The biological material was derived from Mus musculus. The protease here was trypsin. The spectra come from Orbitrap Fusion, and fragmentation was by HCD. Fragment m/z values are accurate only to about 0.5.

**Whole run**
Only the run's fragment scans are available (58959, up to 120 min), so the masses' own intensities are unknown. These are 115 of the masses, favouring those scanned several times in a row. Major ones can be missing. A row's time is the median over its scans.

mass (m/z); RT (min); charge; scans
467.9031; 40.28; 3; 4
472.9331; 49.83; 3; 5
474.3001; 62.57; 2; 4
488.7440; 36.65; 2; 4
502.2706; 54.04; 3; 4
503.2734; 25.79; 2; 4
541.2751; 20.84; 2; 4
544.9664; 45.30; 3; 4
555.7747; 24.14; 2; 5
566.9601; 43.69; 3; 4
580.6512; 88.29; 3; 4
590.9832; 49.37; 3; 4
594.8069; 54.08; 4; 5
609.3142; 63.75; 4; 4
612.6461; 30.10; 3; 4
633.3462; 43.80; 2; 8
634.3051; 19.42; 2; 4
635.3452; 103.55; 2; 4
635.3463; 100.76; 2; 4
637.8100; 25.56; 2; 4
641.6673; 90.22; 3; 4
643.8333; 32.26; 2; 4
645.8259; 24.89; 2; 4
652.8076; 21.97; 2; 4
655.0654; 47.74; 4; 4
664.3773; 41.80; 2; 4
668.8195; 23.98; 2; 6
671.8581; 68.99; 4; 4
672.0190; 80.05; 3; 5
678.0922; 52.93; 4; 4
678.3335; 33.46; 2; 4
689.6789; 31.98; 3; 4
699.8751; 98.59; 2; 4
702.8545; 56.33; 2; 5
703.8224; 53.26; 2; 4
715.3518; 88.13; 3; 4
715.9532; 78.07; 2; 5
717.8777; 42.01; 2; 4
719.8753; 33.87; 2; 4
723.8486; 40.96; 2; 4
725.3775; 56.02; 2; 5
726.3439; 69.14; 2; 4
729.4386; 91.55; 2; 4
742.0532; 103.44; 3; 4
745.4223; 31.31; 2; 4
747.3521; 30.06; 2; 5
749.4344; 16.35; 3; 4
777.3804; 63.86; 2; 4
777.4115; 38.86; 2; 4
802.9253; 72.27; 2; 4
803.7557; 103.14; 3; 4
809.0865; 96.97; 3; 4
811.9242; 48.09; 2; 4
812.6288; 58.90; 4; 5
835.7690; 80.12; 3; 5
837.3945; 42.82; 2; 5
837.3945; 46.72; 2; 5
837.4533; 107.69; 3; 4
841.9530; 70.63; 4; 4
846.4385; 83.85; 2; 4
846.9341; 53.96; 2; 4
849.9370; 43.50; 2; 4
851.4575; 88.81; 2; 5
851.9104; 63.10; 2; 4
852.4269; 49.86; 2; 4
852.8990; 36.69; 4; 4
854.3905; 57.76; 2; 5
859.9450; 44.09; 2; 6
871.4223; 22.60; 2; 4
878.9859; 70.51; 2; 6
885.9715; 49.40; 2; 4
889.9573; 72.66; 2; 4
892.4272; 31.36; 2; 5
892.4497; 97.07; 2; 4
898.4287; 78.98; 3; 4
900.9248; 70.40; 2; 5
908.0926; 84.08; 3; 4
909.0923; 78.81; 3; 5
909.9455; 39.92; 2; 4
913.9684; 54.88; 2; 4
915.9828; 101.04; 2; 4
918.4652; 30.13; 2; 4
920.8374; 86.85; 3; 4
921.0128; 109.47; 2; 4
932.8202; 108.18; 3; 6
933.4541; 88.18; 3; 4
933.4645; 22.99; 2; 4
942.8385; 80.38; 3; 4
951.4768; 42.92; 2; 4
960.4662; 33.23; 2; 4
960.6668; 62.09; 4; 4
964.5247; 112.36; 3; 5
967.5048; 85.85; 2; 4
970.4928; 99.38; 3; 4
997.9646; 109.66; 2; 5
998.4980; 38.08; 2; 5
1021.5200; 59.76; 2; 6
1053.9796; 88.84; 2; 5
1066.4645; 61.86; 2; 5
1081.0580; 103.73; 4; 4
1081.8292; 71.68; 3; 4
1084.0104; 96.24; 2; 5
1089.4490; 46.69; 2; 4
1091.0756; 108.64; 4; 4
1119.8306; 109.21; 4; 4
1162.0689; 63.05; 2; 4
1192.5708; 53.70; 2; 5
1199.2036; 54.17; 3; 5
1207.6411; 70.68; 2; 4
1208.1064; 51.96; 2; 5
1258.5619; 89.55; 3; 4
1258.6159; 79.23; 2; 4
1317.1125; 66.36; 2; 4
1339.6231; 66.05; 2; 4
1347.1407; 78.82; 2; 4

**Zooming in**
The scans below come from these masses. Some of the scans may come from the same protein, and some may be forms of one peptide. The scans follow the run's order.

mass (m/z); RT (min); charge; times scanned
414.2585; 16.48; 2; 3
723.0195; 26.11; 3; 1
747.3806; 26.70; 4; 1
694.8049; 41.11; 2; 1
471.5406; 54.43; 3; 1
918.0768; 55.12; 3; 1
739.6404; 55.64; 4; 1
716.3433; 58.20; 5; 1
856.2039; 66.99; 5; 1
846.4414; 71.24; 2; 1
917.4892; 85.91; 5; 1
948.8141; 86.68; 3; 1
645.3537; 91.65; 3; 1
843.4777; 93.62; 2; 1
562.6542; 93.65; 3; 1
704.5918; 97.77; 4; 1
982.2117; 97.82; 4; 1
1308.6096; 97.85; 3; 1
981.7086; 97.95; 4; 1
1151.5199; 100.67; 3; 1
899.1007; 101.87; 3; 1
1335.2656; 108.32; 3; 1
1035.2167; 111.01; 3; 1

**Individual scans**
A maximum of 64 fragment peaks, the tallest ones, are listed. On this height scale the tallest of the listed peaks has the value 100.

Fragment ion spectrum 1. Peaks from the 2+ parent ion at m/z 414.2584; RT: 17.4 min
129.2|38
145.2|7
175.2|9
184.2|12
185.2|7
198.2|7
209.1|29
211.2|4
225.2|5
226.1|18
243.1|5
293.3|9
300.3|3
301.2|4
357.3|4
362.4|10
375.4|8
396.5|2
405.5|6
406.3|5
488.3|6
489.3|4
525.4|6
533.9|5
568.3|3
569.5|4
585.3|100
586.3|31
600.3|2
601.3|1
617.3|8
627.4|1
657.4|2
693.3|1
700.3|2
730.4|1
Fragment ions:
175.2 → y1
375.4 → y3
488.3 → y4
585.3 → y5
293.3 → y5(2+)
243.1 → b2
568.3 → y5-17
225.2 → b2-18
226.1 → b2-17
586.3 → y5 iso1
Best hit: NKPLISR
P(correct): 90%
From: Plasma membrane calcium-transporting ATPase 1 (Atp2b1, G5E829) (or a close relative)

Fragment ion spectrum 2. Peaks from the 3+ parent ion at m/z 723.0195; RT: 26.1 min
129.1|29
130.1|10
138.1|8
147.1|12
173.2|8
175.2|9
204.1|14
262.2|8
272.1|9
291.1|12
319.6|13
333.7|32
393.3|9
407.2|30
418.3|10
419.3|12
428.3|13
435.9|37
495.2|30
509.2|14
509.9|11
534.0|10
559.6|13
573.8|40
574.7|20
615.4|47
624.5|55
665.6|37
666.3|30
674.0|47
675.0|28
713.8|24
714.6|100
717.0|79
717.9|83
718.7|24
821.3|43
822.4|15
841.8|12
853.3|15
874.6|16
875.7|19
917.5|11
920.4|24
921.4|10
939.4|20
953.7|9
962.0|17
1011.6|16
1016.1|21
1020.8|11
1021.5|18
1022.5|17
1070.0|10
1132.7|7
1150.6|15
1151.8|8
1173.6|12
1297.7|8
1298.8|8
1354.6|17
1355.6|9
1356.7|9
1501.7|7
Fragment ions:
147.1 → y1
291.1 → y3
419.3 → y4
821.3 → y8
920.4 → y9
1021.5 → y10
1150.6 → y11
1297.7 → y12
1354.6 → y13
1501.7 → y14
428.3 → b4
666.3 → b6
333.7 → b6(2+)
407.2 → b7(2+)
435.9 → b8(2+)
509.2 → b9(2+)
573.8 → b10(2+)
624.5 → b11(2+)
674.0 → b12(2+)
939.4 → b17(2+)
853.3 → b8-17
615.4 → b11-18(2+)
129.1 → a1 or y1-18
717.0 → precursor-18(3+)
822.4 → y8 iso1
921.4 → y9 iso1
1298.8 → y12 iso1
1355.6 → y13 iso1
Best hit: RAAETHFGFETVSEGEKGSK
P(correct): 99%
From: 2-methoxy-6-polyprenyl-1,4-benzoquinol methylase, mitochondrial (Coq5, Q9CXI0)

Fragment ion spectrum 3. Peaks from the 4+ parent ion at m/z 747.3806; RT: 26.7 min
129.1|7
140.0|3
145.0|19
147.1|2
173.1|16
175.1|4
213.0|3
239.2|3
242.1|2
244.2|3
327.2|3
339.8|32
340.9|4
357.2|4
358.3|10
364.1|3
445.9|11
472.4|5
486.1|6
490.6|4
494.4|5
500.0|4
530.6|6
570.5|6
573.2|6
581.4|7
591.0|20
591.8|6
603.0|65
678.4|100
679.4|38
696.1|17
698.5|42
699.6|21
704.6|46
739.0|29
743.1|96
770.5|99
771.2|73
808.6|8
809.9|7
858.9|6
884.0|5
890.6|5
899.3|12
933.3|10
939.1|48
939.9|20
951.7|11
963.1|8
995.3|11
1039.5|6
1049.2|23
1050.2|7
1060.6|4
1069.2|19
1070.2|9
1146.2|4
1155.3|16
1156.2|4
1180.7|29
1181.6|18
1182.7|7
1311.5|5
Fragment ions: nothing assigned
Best hit: no confident match

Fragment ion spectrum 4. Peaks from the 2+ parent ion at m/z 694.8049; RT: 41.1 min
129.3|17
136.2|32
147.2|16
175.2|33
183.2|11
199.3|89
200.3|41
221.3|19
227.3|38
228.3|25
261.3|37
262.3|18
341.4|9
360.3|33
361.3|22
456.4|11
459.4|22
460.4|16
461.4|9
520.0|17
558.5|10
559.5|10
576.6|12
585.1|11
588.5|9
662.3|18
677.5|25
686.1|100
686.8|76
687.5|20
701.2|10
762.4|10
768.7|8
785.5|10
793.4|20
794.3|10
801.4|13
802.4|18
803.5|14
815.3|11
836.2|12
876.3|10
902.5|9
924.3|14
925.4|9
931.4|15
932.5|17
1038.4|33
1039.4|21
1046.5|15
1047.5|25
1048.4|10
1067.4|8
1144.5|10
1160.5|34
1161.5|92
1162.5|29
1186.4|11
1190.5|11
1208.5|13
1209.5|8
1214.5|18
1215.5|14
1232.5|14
Fragment ions:
175.2 → y1
1047.5 → y9
1161.5 → y10
456.4 → b4
1214.5 → b11
1144.5 → y10-17
686.1 → precursor-18(2+)
1048.4 → y9 iso1
1162.5 → y10 iso1
1215.5 → b11 iso1
Best hit: INNNEDNDGDLR
P(correct): 45%
From: Vomeronasal 2, receptor 10 (Vmn2r10, K7N621), if the peptide is right

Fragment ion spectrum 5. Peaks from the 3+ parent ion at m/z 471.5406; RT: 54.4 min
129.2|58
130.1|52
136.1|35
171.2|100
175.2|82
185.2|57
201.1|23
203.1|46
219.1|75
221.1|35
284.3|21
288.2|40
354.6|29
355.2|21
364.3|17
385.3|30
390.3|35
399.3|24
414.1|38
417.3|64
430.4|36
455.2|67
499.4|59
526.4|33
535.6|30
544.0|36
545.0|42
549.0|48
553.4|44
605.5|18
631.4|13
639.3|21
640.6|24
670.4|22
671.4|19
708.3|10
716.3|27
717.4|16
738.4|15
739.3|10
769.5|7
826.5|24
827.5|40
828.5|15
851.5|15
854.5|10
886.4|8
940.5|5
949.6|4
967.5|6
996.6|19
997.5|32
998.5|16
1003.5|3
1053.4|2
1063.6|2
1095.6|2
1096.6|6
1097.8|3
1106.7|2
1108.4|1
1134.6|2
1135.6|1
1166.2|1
Fragment ions: nothing assigned
Best hit: unidentified

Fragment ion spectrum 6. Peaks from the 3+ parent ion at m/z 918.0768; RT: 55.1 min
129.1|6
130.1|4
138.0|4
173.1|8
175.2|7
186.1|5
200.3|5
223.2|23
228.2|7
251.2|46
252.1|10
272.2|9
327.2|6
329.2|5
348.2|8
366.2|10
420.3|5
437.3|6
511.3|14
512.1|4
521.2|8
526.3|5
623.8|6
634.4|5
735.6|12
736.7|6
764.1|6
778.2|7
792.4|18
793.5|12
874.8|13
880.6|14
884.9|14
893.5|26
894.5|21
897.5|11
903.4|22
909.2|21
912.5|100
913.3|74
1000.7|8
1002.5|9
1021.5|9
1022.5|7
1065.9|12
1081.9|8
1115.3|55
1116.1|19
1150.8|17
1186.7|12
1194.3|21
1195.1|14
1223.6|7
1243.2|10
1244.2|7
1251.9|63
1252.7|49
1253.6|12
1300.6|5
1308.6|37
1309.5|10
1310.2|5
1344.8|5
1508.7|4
Fragment ions:
175.2 → y1
420.3 → y3
521.2 → y4
634.4 → y5
735.6 → y6
792.4 → y7
893.5 → y8
1021.5 → y9
511.3 → y9(2+)
1308.6 → y12
1194.3 → y23(2+)
1251.9 → y24(2+)
251.2 → b2
366.2 → b3
437.3 → b4
272.2 → y2-17
348.2 → b3-18
1223.6 → b24-18(2+)
223.2 → a2
912.5 → precursor-18(3+)
736.7 → y6 iso1
793.5 → y7 iso1
1309.5 → y12 iso1
Best hit: HLDACETM(ox)GNATAICSD(-h2o)KTGTLTMNR
P(correct): 15%
Next best: HLDACETM(ox)GNATAICS(-h2o)DKTGTLTMNR (prob. 10%); HLDACE(-h2o)TM(ox)GNATAICSDKTGTLTMNR (prob. 5%)
Too few site-determining ions to place the modification firmly.
From: Plasma membrane calcium-transporting ATPase 1 (Atp2b1, G5E829) (or a close relative), if the peptide is right

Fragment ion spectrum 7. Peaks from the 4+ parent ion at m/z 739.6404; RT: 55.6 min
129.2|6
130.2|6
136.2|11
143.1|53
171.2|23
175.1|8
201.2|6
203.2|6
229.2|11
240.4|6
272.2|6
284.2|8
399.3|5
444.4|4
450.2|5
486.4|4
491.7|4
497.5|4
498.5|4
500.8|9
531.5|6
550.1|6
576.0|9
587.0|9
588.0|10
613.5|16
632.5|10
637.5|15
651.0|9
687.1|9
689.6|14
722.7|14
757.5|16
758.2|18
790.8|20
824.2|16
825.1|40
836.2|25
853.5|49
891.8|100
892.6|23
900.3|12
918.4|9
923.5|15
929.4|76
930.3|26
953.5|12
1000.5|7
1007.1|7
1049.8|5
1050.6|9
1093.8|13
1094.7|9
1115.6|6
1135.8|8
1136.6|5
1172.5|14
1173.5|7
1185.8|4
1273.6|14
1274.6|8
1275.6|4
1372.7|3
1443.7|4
Fragment ions:
613.5 → y6
1000.5 → y10
500.8 → y10(2+)
1115.6 → y11
1172.5 → y12
587.0 → y12(2+)
1273.6 → y13
637.5 → y13(2+)
1372.7 → y14
687.1 → y14(2+)
1443.7 → y15
1135.8 → y22(2+)
790.8 → y23(3+)
824.2 → y24(3+)
853.5 → y25(3+)
891.8 → y26(3+)
929.4 → y27(3+)
171.2 → b2
284.2 → b3
399.3 → b4
486.4 → b5
1007.1 → b20(2+)
129.2 → y1-18
130.2 → y1-17
143.1 → a2
722.7 → y15(2+) or y21-18(3+)
1173.5 → y12 iso1
1274.6 → y13 iso1
Best hit: GIIDSTVSEQRQVVAVTGDGTNDGPALKK
P(correct): 99%
From: Plasma membrane calcium-transporting ATPase 1 (Atp2b1, G5E829)

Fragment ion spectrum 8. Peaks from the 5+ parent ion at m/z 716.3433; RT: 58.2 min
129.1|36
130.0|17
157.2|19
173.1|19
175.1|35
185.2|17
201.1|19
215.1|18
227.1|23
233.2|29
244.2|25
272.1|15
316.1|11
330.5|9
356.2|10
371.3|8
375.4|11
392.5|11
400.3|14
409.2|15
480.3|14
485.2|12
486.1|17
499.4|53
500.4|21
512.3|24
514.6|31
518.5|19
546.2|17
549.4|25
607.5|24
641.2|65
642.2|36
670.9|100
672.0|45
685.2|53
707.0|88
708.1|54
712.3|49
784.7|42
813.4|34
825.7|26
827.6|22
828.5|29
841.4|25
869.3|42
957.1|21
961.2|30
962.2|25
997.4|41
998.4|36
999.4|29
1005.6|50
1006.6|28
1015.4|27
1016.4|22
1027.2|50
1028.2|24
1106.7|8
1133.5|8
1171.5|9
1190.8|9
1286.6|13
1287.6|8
Fragment ions:
175.1 → y1
375.4 → y3
512.3 → y4
869.3 → y7
549.4 → y9(2+)
707.0 → y12(2+)
957.1 → y16(2+)
1005.6 → y17(2+)
670.9 → y17(3+)
997.4 → y26(3+)
1106.7 → y29(3+)
392.5 → b7(2+)
1027.2 → b18(2+)
685.2 → b18(3+)
157.2 → y1-18
371.3 → b3-18
233.2 → a2
Best hit: FLKEAGHGTQKEEIPEEELAEDVEEIDHAER
P(correct): 99%
From: Plasma membrane calcium-transporting ATPase 1 (Atp2b1, G5E829)

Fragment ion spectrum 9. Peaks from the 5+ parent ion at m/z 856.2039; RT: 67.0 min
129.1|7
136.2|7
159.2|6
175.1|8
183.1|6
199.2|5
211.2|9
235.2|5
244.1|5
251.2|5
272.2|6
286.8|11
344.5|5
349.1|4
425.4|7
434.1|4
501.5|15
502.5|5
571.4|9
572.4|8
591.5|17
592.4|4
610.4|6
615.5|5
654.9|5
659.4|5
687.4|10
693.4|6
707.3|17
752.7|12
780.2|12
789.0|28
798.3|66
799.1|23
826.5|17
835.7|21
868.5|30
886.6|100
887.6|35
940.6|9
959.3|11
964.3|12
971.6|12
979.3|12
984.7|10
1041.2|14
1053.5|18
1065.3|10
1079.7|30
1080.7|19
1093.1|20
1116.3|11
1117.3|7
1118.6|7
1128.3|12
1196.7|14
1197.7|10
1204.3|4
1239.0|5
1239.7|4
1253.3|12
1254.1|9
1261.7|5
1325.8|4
Fragment ions:
251.2 → y4(2+)
286.8 → y5(2+)
687.4 → y6
886.6 → y16(2+)
707.3 → y19(3+)
425.4 → b4
971.6 → b16(2+)
1079.7 → b18(2+)
1128.3 → b19(2+)
752.7 → b19(3+)
1196.7 → b20(2+)
798.3 → b20(3+)
1253.3 → b21(2+)
868.5 → b22(3+)
Best hit: SSIHNFMTHPEFRIEDSEPHIPLIDDTDAEDDAPTKR at M+1
P(correct): 90%
From: Plasma membrane calcium-transporting ATPase 1 (Atp2b1, G5E829)

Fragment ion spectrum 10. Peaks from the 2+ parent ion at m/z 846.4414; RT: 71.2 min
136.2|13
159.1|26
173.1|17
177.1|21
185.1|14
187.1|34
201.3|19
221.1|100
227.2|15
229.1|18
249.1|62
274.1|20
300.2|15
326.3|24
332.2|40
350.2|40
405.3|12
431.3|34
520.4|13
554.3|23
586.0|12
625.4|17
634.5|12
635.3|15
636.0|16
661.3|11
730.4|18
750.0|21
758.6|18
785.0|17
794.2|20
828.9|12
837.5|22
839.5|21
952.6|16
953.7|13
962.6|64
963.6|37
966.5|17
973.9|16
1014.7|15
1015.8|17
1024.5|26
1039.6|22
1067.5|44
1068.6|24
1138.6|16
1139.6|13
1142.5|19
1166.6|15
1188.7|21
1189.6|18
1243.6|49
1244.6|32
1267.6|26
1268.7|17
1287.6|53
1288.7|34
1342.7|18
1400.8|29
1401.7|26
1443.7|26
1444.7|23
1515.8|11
Fragment ions:
730.4 → y7
1287.6 → y12
405.3 → b4
520.4 → b5
962.6 → b9
229.1 → b2-18
1243.6 → b12-17
837.5 → precursor-18(2+)
963.6 → b9 iso1
1244.6 → b12-17 iso1
1288.7 → y12 iso1
Best hit: M(ox)VTGDNINTARAIATK
P(correct): 90%
From: Plasma membrane calcium-transporting ATPase 1 (Atp2b1, G5E829)

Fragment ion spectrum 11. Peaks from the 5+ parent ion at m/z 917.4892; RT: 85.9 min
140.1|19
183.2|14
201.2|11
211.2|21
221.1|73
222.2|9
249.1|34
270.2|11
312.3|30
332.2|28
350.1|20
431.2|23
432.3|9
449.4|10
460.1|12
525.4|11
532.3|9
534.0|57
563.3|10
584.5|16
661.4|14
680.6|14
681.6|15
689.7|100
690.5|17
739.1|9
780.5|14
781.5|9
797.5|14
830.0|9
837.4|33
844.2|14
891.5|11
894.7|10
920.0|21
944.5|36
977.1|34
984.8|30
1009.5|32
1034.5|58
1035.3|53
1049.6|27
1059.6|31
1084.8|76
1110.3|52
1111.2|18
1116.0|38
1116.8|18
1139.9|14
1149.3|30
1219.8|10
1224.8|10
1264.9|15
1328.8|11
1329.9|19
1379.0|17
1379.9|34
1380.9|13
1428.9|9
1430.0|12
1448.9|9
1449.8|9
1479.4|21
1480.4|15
Fragment ions: nothing assigned
Best hit: unknown

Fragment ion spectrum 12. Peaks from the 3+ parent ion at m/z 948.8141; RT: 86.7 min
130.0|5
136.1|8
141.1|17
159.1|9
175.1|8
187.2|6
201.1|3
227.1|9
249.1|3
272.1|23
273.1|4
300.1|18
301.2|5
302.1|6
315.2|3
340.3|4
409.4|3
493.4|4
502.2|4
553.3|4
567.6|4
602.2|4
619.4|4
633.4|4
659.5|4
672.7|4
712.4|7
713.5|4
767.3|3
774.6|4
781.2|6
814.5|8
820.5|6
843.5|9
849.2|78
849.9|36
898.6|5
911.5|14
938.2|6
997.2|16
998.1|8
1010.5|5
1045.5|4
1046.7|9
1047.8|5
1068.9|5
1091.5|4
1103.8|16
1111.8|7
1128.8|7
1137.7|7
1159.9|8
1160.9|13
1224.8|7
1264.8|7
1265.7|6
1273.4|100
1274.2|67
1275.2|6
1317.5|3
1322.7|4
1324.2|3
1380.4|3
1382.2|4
Fragment ions:
175.1 → y1
272.1 → y2
409.4 → y3
712.4 → y6
898.6 → y7
493.4 → y8(2+)
997.2 → y17(2+)
1046.7 → y18(2+)
1103.8 → y19(2+)
1224.8 → y21(2+)
1273.4 → y22(2+)
849.2 → y22(3+)
911.5 → y23(3+)
300.1 → b2
553.3 → b9(2+)
1317.5 → b11
1160.9 → b20-17(2+)
843.5 → y22-17(3+) or y22-18(3+)
1159.9 → y20(2+) or b20-18(2+)
159.1 → W immonium
713.5 → y6 iso1
Best hit: IWPEINVPRPDALDNESWGFVHPR
P(correct): 99%
From: Reticulophagy regulator 3 (Retreg3, Q9CQV4)

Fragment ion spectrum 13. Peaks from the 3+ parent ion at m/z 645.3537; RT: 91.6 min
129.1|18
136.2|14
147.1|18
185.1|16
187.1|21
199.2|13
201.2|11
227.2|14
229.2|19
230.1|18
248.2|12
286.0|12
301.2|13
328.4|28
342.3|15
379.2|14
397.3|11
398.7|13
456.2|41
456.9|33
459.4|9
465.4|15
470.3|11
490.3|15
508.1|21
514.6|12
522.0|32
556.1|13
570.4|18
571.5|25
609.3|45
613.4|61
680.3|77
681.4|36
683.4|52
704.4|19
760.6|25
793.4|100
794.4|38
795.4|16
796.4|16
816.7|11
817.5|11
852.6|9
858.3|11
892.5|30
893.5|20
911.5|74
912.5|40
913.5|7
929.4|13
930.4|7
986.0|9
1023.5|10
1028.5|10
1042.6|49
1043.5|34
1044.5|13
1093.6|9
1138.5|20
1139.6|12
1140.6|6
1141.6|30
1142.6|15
Fragment ions:
147.1 → y1
248.2 → y2
379.2 → y3
508.1 → y4
609.3 → y5
680.3 → y6
793.4 → y7
397.3 → y7(2+)
892.5 → y8
1023.5 → y9
1138.5 → y10
570.4 → b5
683.4 → b6
342.3 → b6(2+)
398.7 → b7(2+)
911.5 → b8
456.2 → b8(2+)
1042.6 → b9
522.0 → b9(2+)
1141.6 → b10
571.5 → b10(2+)
129.1 → y1-18
187.1 → a2
681.4 → y6 iso1
794.4 → y7 iso1
912.5 → b8 iso1
1043.5 → b9 iso1
1139.6 → y10 iso1
1142.6 → b10 iso1
Best hit: TLRQAIIDMVLATEMTK
P(correct): 99%
From: High affinity cAMP-specific and IBMX-insensitive 3',5'-cyclic phosphodiesterase 8B (Pde8b, E9Q4S1)

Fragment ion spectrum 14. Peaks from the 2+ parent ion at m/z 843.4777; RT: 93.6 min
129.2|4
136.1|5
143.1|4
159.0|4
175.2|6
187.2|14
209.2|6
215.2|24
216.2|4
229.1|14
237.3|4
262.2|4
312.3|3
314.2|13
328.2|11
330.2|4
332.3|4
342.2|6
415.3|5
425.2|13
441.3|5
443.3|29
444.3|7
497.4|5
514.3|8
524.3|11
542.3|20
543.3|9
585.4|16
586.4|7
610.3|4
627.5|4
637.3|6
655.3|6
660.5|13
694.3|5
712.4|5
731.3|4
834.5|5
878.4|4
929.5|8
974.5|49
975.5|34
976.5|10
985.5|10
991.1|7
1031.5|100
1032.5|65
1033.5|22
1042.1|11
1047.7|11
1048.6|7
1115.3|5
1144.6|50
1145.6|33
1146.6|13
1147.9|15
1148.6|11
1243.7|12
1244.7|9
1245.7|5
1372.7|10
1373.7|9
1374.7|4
Fragment ions:
175.2 → y1
262.2 → y2
585.4 → y5
974.5 → y8
1031.5 → y9
1144.6 → y10
1243.7 → y11
1372.7 → y12
215.2 → b2
314.2 → b3
443.3 → b4
542.3 → b5
655.3 → b6
712.4 → b7
425.2 → b4-18
524.3 → b5-18
637.3 → b6-18
694.3 → b7-18
187.2 → a2
415.3 → a4
514.3 → a5
627.5 → a6
834.5 → precursor-18(2+)
136.1 → Y immonium
444.3 → b4 iso1
543.3 → b5 iso1
586.4 → y5 iso1
975.5 → y8 iso1
1032.5 → y9 iso1
1145.6 → y10 iso1
1244.7 → y11 iso1
1373.7 → y12 iso1
Best hit: TLVEVLGPYEPLLSR
P(correct): 99%
From: Reticulophagy regulator 3 (Retreg3, Q9CQV4)

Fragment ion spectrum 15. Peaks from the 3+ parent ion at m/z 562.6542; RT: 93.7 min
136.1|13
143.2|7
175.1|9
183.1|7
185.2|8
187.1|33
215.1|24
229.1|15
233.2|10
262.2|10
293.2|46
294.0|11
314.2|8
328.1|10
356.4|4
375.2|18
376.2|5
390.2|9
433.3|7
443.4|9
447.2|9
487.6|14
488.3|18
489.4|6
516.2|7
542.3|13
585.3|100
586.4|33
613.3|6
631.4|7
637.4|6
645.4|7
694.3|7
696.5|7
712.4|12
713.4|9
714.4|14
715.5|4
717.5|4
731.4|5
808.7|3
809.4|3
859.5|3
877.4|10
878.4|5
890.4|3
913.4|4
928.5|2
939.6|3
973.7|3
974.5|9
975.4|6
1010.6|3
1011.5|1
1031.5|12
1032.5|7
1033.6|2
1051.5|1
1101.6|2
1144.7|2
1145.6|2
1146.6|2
Same neutral mass as scan 14, in a different charge state and at about the same time. Recurring here: scan 14's b5, b7, y1, y2, y5, y8, y9 and y10.
Fragment ions:
175.1 → y1
262.2 → y2
375.2 → y3
488.3 → y4
585.3 → y5
293.2 → y5(2+)
714.4 → y6
877.4 → y7
974.5 → y8
487.6 → y8(2+)
1031.5 → y9
516.2 → y9(2+)
1144.7 → y10
215.1 → b2
314.2 → b3
443.4 → b4
542.3 → b5
328.1 → b6(2+)
712.4 → b7
809.4 → b8
1101.6 → b10
613.3 → y11-18(2+)
637.4 → b6-18
187.1 → a2
136.1 → Y immonium
376.2 → y3 iso1
489.4 → y4 iso1
586.4 → y5 iso1
715.5 → y6 iso1
878.4 → y7 iso1
975.4 → y8 iso1
1032.5 → y9 iso1
1145.6 → y10 iso1
Best hit: TLVEVLGPYEPLLSR
P(correct): 99%
From: Reticulophagy regulator 3 (Retreg3, Q9CQV4)

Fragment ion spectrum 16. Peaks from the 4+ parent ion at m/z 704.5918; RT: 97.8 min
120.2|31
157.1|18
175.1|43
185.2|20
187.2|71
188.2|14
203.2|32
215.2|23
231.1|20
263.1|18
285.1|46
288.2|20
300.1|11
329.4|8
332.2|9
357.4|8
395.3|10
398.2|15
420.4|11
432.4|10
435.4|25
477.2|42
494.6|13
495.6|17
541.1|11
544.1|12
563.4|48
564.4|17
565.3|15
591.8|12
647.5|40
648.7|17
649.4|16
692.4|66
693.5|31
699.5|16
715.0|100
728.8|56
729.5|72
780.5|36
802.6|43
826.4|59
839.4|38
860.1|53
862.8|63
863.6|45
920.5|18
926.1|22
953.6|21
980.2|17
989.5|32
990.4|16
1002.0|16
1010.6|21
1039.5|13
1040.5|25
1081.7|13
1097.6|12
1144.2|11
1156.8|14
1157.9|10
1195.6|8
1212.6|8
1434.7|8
Fragment ions:
175.1 → y1
288.2 → y2
435.4 → y3
563.4 → y4
692.4 → y5
839.4 → y6
420.4 → y6(2+)
953.6 → y7
1010.6 → y8
1097.6 → y9
1212.6 → y10
285.1 → b2
398.2 → b3
728.8 → b13(2+)
802.6 → b14(2+)
860.1 → b15(2+)
157.1 → y1-18
1195.6 → y10-17
477.2 → b4-18 or y7(2+)
120.2 → F immonium
564.4 → y4 iso1
693.5 → y5 iso1
Best hit: FHLD(-h2o)LTHPVEDGIFDSGNFEQFLR
P(correct): 50%
Next best: FHLDLTHPVED(-h2o)GIFDSGNFEQFLR (prob. 20%); FHLDLTHPVE(-h2o)DGIFDSGNFEQFLR (prob. 10%); FHLDLT(-h2o)HPVEDGIFDSGNFEQFLR (prob. 5%)
Too few site-determining ions to place the modification firmly.
From: Ribosomal protein eL22-like 1 (Rpl22l1, Q9D7S7)

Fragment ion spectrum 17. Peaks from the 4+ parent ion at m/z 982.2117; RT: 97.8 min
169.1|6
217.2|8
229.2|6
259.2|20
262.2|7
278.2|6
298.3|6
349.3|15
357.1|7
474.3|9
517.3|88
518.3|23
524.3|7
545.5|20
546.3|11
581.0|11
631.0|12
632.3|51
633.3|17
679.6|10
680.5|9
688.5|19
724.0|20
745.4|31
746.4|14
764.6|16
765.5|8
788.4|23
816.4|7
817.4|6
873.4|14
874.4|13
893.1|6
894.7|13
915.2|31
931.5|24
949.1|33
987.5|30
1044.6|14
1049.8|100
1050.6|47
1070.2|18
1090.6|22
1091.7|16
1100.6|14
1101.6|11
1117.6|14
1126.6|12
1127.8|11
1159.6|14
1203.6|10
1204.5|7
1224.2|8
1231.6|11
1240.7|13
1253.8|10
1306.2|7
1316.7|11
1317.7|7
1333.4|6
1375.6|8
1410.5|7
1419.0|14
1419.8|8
Fragment ions:
262.2 → y2
349.3 → y3
517.3 → y5
259.2 → y5(2+)
632.3 → y6
745.4 → y7
873.4 → y8
987.5 → y9
1100.6 → y10
1316.7 → y12
474.3 → b4
545.5 → b5
816.4 → b8
931.5 → b9
1044.6 → b10
1159.6 → b11
631.0 → b12(2+)
1375.6 → b13
688.5 → b13(2+)
724.0 → b14(2+)
1070.2 → b20(2+)
1126.6 → b21(2+)
1117.6 → b21-18(2+)
788.4 → b15(2+) or a8
1240.7 → b23(2+) or y34(3+)
518.3 → y5 iso1
633.3 → y6 iso1
746.4 → y7 iso1
1101.6 → y10 iso1
1317.7 → y12 iso1
Best hit: GFLRAPSSDLDTDAEGDDFELLDQSELNQLDPASSR at M+2
P(correct): 98%
From: Reticulophagy regulator 3 (Retreg3, Q9CQV4)

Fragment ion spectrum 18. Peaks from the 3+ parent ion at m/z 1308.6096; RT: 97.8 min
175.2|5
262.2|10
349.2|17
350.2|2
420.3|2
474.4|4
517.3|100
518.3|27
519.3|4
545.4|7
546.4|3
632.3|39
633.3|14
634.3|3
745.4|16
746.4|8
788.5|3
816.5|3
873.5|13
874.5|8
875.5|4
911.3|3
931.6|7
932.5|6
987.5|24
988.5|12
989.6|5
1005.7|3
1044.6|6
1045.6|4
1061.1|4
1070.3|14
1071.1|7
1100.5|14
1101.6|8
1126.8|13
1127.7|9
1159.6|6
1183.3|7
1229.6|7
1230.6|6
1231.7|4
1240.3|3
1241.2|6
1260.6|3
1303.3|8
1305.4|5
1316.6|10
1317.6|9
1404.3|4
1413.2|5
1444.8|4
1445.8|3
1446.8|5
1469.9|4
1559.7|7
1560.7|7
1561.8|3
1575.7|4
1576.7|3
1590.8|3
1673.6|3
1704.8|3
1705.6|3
Fragment ions:
175.2 → y1
262.2 → y2
349.2 → y3
420.3 → y4
517.3 → y5
632.3 → y6
745.4 → y7
873.5 → y8
987.5 → y9
1100.5 → y10
1229.6 → y11
1316.6 → y12
1444.8 → y13
1559.7 → y14
474.4 → b4
545.4 → b5
816.5 → b8
931.6 → b9
1044.6 → b10
1159.6 → b11
1260.6 → b12
1446.8 → b14
1575.7 → b15
1005.7 → b19(2+)
1070.3 → b20(2+)
1126.8 → b21(2+)
1183.3 → b22(2+)
1061.1 → b20-18(2+)
350.2 → y3 iso1
518.3 → y5 iso1
546.4 → b5 iso1
633.3 → y6 iso1
746.4 → y7 iso1
988.5 → y9 iso1
1045.6 → b10 iso1
1101.6 → y10 iso1
1317.6 → y12 iso1
1445.8 → y13 iso1
1560.7 → y14 iso1
1576.7 → b15 iso1
Best hit: GFLRAPSSDLDTDAEGDDFELLDQSELNQLDPASSR
P(correct): 99%
From: Reticulophagy regulator 3 (Retreg3, Q9CQV4)

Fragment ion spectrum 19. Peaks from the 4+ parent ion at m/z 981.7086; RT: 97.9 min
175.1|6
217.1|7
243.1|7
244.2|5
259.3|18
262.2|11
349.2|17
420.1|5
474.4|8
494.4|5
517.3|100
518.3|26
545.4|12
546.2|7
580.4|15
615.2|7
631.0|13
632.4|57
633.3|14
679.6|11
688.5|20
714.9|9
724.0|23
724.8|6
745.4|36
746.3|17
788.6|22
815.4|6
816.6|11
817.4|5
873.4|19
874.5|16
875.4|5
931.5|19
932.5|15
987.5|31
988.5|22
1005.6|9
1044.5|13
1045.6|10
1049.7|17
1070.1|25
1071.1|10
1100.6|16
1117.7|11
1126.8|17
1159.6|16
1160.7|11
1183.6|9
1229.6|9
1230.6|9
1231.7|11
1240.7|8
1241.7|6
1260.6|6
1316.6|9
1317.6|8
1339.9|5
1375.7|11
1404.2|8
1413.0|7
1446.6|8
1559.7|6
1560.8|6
Same neutral mass as scan 18, at another charge and at about the same time. Recurring here: that scan's y6, y7, y8, y9, y10, y11, y12 and y14.
Fragment ions:
175.1 → y1
262.2 → y2
349.2 → y3
420.1 → y4
517.3 → y5
259.3 → y5(2+)
632.4 → y6
745.4 → y7
873.4 → y8
987.5 → y9
494.4 → y9(2+)
1100.6 → y10
1229.6 → y11
1316.6 → y12
1559.7 → y14
474.4 → b4
545.4 → b5
931.5 → b9
1044.5 → b10
1159.6 → b11
580.4 → b11(2+)
1260.6 → b12
631.0 → b12(2+)
1375.7 → b13
688.5 → b13(2+)
1446.6 → b14
724.0 → b14(2+)
788.6 → b15(2+)
817.4 → b16(2+)
1005.6 → b19(2+)
1070.1 → b20(2+)
1126.8 → b21(2+)
1413.0 → b26(2+)
1117.7 → b21-18(2+)
1231.7 → b23-18(2+)
1240.7 → b23(2+) or y34(3+)
518.3 → y5 iso1
633.3 → y6 iso1
746.3 → y7 iso1
988.5 → y9 iso1
1045.6 → b10 iso1
1160.7 → b11 iso1
1230.6 → y11 iso1
1317.6 → y12 iso1
1560.8 → y14 iso1
Best hit: GFLRAPSSDLDTDAEGDDFELLDQSELNQLDPASSR
P(correct): 99%
From: Reticulophagy regulator 3 (Retreg3, Q9CQV4)

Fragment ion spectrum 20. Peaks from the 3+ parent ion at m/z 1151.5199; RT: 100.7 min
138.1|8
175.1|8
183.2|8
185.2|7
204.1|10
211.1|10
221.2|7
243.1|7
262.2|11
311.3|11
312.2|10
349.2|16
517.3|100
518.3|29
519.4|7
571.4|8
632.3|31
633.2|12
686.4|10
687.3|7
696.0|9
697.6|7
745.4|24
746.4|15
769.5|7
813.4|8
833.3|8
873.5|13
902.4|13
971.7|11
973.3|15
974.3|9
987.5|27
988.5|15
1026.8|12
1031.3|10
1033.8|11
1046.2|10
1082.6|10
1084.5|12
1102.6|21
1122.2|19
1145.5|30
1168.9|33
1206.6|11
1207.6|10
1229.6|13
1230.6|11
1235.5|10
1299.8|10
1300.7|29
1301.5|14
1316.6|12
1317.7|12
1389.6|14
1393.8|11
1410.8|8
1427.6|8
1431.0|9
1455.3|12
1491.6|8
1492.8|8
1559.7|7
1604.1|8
Fragment ions:
175.1 → y1
262.2 → y2
349.2 → y3
517.3 → y5
632.3 → y6
745.4 → y7
873.5 → y8
987.5 → y9
1229.6 → y11
1316.6 → y12
1559.7 → y14
1031.3 → y18(2+)
571.4 → b6
686.4 → b7
902.4 → b9
973.3 → b10
1389.6 → b14
833.3 → b16(2+)
1082.6 → y10-18
1427.6 → y13-17
1084.5 → b11-18
1102.6 → b11 or b21-18(2+)
518.3 → y5 iso1
633.2 → y6 iso1
746.4 → y7 iso1
974.3 → b10 iso1
988.5 → y9 iso1
1230.6 → y11 iso1
1317.7 → y12 iso1
Best hit: APSSDLDTDAEGDDFELLDQSELNQLDPASSR at M+2
P(correct): 99%
From: Reticulophagy regulator 3 (Retreg3, Q9CQV4)

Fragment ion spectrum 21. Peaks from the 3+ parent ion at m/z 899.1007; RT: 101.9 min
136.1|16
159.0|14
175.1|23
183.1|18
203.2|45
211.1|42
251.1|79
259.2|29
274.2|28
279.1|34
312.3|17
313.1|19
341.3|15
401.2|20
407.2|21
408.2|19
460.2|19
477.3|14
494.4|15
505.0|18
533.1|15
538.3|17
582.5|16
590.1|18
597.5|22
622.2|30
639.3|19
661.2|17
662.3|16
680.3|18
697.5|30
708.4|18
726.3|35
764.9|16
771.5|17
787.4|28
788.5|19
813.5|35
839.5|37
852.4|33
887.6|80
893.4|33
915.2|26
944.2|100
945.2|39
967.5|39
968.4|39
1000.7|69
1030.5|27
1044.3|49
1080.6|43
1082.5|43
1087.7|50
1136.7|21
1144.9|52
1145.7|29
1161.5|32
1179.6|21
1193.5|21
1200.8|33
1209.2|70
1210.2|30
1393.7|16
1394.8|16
Fragment ions:
175.1 → y1
274.2 → y2
460.2 → y4
726.3 → y6
839.5 → y7
967.5 → y8
1080.6 → y9
1193.5 → y10
852.4 → y14(2+)
887.6 → y15(2+)
944.2 → y16(2+)
1000.7 → y17(2+)
1044.3 → y18(2+)
1087.7 → y19(2+)
1144.9 → y20(2+)
1209.2 → y21(2+)
279.1 → b2
708.4 → y6-18
251.1 → a2
597.5 → y10(2+) or y5
893.4 → precursor-18(3+)
136.1 → Y immonium
Best hit: FMENSSIIACYNELIQIEHGEVR
P(correct): 99%
From: High affinity cAMP-specific and IBMX-insensitive 3',5'-cyclic phosphodiesterase 8B (Pde8b, E9Q4S1)

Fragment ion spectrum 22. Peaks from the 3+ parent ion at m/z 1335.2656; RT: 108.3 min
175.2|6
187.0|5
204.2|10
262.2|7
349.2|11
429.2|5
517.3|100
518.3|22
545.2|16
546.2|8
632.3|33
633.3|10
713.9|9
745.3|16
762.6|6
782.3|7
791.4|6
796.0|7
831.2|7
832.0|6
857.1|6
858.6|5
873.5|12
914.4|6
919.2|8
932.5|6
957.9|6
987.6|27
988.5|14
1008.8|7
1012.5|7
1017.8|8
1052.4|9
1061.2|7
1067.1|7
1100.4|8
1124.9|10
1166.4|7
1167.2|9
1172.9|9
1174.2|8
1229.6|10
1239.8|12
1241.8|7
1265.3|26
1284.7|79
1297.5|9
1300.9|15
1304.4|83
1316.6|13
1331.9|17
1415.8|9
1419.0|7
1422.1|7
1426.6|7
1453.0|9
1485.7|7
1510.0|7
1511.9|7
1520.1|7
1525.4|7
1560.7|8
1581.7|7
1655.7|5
Fragment ions:
175.2 → y1
262.2 → y2
349.2 → y3
517.3 → y5
632.3 → y6
745.3 → y7
873.5 → y8
987.6 → y9
1100.4 → y10
1229.6 → y11
1316.6 → y12
957.9 → y17(2+)
1239.8 → y22(2+)
545.2 → b5
1655.7 → b15
857.1 → b16(2+)
914.4 → b17(2+)
1453.0 → b26(2+)
1426.6 → y13-18
187.0 → b2-18
1061.2 → b20-98(2+)
1174.2 → b22-98(2+)
1581.7 → b29-98(2+)
518.3 → y5 iso1
633.3 → y6 iso1
988.5 → y9 iso1
Best hit: GFLRAPSS(ph)DLDTDAEGDDFELLDQSELNQLDPASSR
P(correct): 45%
Next best: GFLRAPS(ph)SDLDTDAEGDDFELLDQSELNQLDPASSR (prob. 40%); GFLRAPSSDLDT(ph)DAEGDDFELLDQSELNQLDPASSR (prob. 10%)
Too few site-determining ions to place the modification firmly.
From: Reticulophagy regulator 3 (Retreg3, Q9CQV4)

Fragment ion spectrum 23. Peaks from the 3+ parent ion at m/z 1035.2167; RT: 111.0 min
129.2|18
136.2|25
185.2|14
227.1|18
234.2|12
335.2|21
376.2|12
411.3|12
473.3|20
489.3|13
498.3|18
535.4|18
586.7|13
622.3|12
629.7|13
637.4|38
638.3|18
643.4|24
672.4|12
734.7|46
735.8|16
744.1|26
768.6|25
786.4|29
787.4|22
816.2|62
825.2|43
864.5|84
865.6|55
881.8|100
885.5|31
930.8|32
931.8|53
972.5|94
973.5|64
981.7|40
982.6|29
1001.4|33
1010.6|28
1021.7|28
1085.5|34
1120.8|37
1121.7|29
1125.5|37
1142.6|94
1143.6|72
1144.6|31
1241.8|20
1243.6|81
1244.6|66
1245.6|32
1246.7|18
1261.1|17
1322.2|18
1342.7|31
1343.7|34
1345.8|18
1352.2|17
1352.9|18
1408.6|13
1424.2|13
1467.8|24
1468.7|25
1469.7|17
Fragment ions:
234.2 → y2
335.2 → y3
498.3 → y4
672.4 → y6
786.4 → y7
885.5 → y8
972.5 → y9
1085.5 → y10
1142.6 → y11
1243.6 → y12
622.3 → y12(2+)
1342.7 → y13
1120.8 → y21(2+)
376.2 → b7(2+)
864.5 → b8
643.4 → b12(2+)
825.2 → b15(2+)
881.8 → b16(2+)
930.8 → b17(2+)
981.7 → b18(2+)
129.2 → y1-18
1125.5 → y11-17
816.2 → b15-18(2+)
136.2 → Y immonium
865.6 → b8 iso1
973.5 → y9 iso1
1143.6 → y11 iso1
1244.6 → y12 iso1
Best hit: KVPEPEAIPPNILSYLVTGISVNCAYTSK
P(correct): 99%
From: Plasma membrane calcium-transporting ATPase 1 (Atp2b1, G5E829)

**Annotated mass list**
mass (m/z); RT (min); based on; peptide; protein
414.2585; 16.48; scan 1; NKPLISR; Atp2b1 (or a close relative)
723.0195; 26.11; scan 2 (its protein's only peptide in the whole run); RAAETHFGFETVSEGEKGSK; Coq5 (rests on one peptide)
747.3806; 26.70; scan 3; unknown; -
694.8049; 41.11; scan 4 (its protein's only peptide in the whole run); INNNEDNDGDLR (only a guess); Vmn2r10, if the peptide is right (rests on one peptide)
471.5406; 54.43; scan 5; unknown; -
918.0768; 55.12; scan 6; HLDACETM(ox)GNATAICSD(-h2o)KTGTLTMNR (only a guess); Atp2b1 (or a close relative), if the peptide is right
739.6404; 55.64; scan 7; GIIDSTVSEQRQVVAVTGDGTNDGPALKK; Atp2b1
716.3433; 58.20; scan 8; FLKEAGHGTQKEEIPEEELAEDVEEIDHAER; Atp2b1
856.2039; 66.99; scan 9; SSIHNFMTHPEFRIEDSEPHIPLIDDTDAEDDAPTKR at M+1; Atp2b1
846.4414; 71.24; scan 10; M(ox)VTGDNINTARAIATK; Atp2b1
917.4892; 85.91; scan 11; unknown; -
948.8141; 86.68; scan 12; IWPEINVPRPDALDNESWGFVHPR; Retreg3
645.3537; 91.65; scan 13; TLRQAIIDMVLATEMTK; Pde8b
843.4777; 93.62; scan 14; TLVEVLGPYEPLLSR; Retreg3
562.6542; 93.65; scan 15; TLVEVLGPYEPLLSR; Retreg3
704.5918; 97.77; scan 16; FHLD(-h2o)LTHPVEDGIFDSGNFEQFLR (site uncertain); Rpl22l1
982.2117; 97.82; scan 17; GFLRAPSSDLDTDAEGDDFELLDQSELNQLDPASSR at M+2; Retreg3
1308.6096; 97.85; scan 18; GFLRAPSSDLDTDAEGDDFELLDQSELNQLDPASSR; Retreg3
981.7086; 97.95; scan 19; GFLRAPSSDLDTDAEGDDFELLDQSELNQLDPASSR; Retreg3
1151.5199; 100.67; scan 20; APSSDLDTDAEGDDFELLDQSELNQLDPASSR at M+2; Retreg3
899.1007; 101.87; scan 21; FMENSSIIACYNELIQIEHGEVR; Pde8b
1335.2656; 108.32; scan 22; GFLRAPSS(ph)DLDTDAEGDDFELLDQSELNQLDPASSR (site uncertain); Retreg3
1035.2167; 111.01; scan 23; KVPEPEAIPPNILSYLVTGISVNCAYTSK; Atp2b1

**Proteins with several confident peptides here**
- Scans 1, 7, 8, 9, 10 and 23: 6 peptides of Plasma membrane calcium-transporting ATPase 1 (Atp2b1, G5E829). These scans cover residues 499-527, 706-721, 779-807, 920-926, 1068-1098 and 1139-1175 of its 1220 residues. 1 of the peptides could also come from a close relative. Scan 6 may belong here too.
- Scans 12, 14, 15, 17, 18, 19, 20 and 22: 4 peptides of Reticulophagy regulator 3 (Retreg3, Q9CQV4). These scans cover residues 41-55, 110-133 and 429-464 of its 466 residues.
- Scans 13 and 21: 2 peptides of High affinity cAMP-specific and IBMX-insensitive 3',5'-cyclic phosphodiesterase 8B (Pde8b, E9Q4S1). These scans cover residues 218-240 and 695-711 of its 865 residues.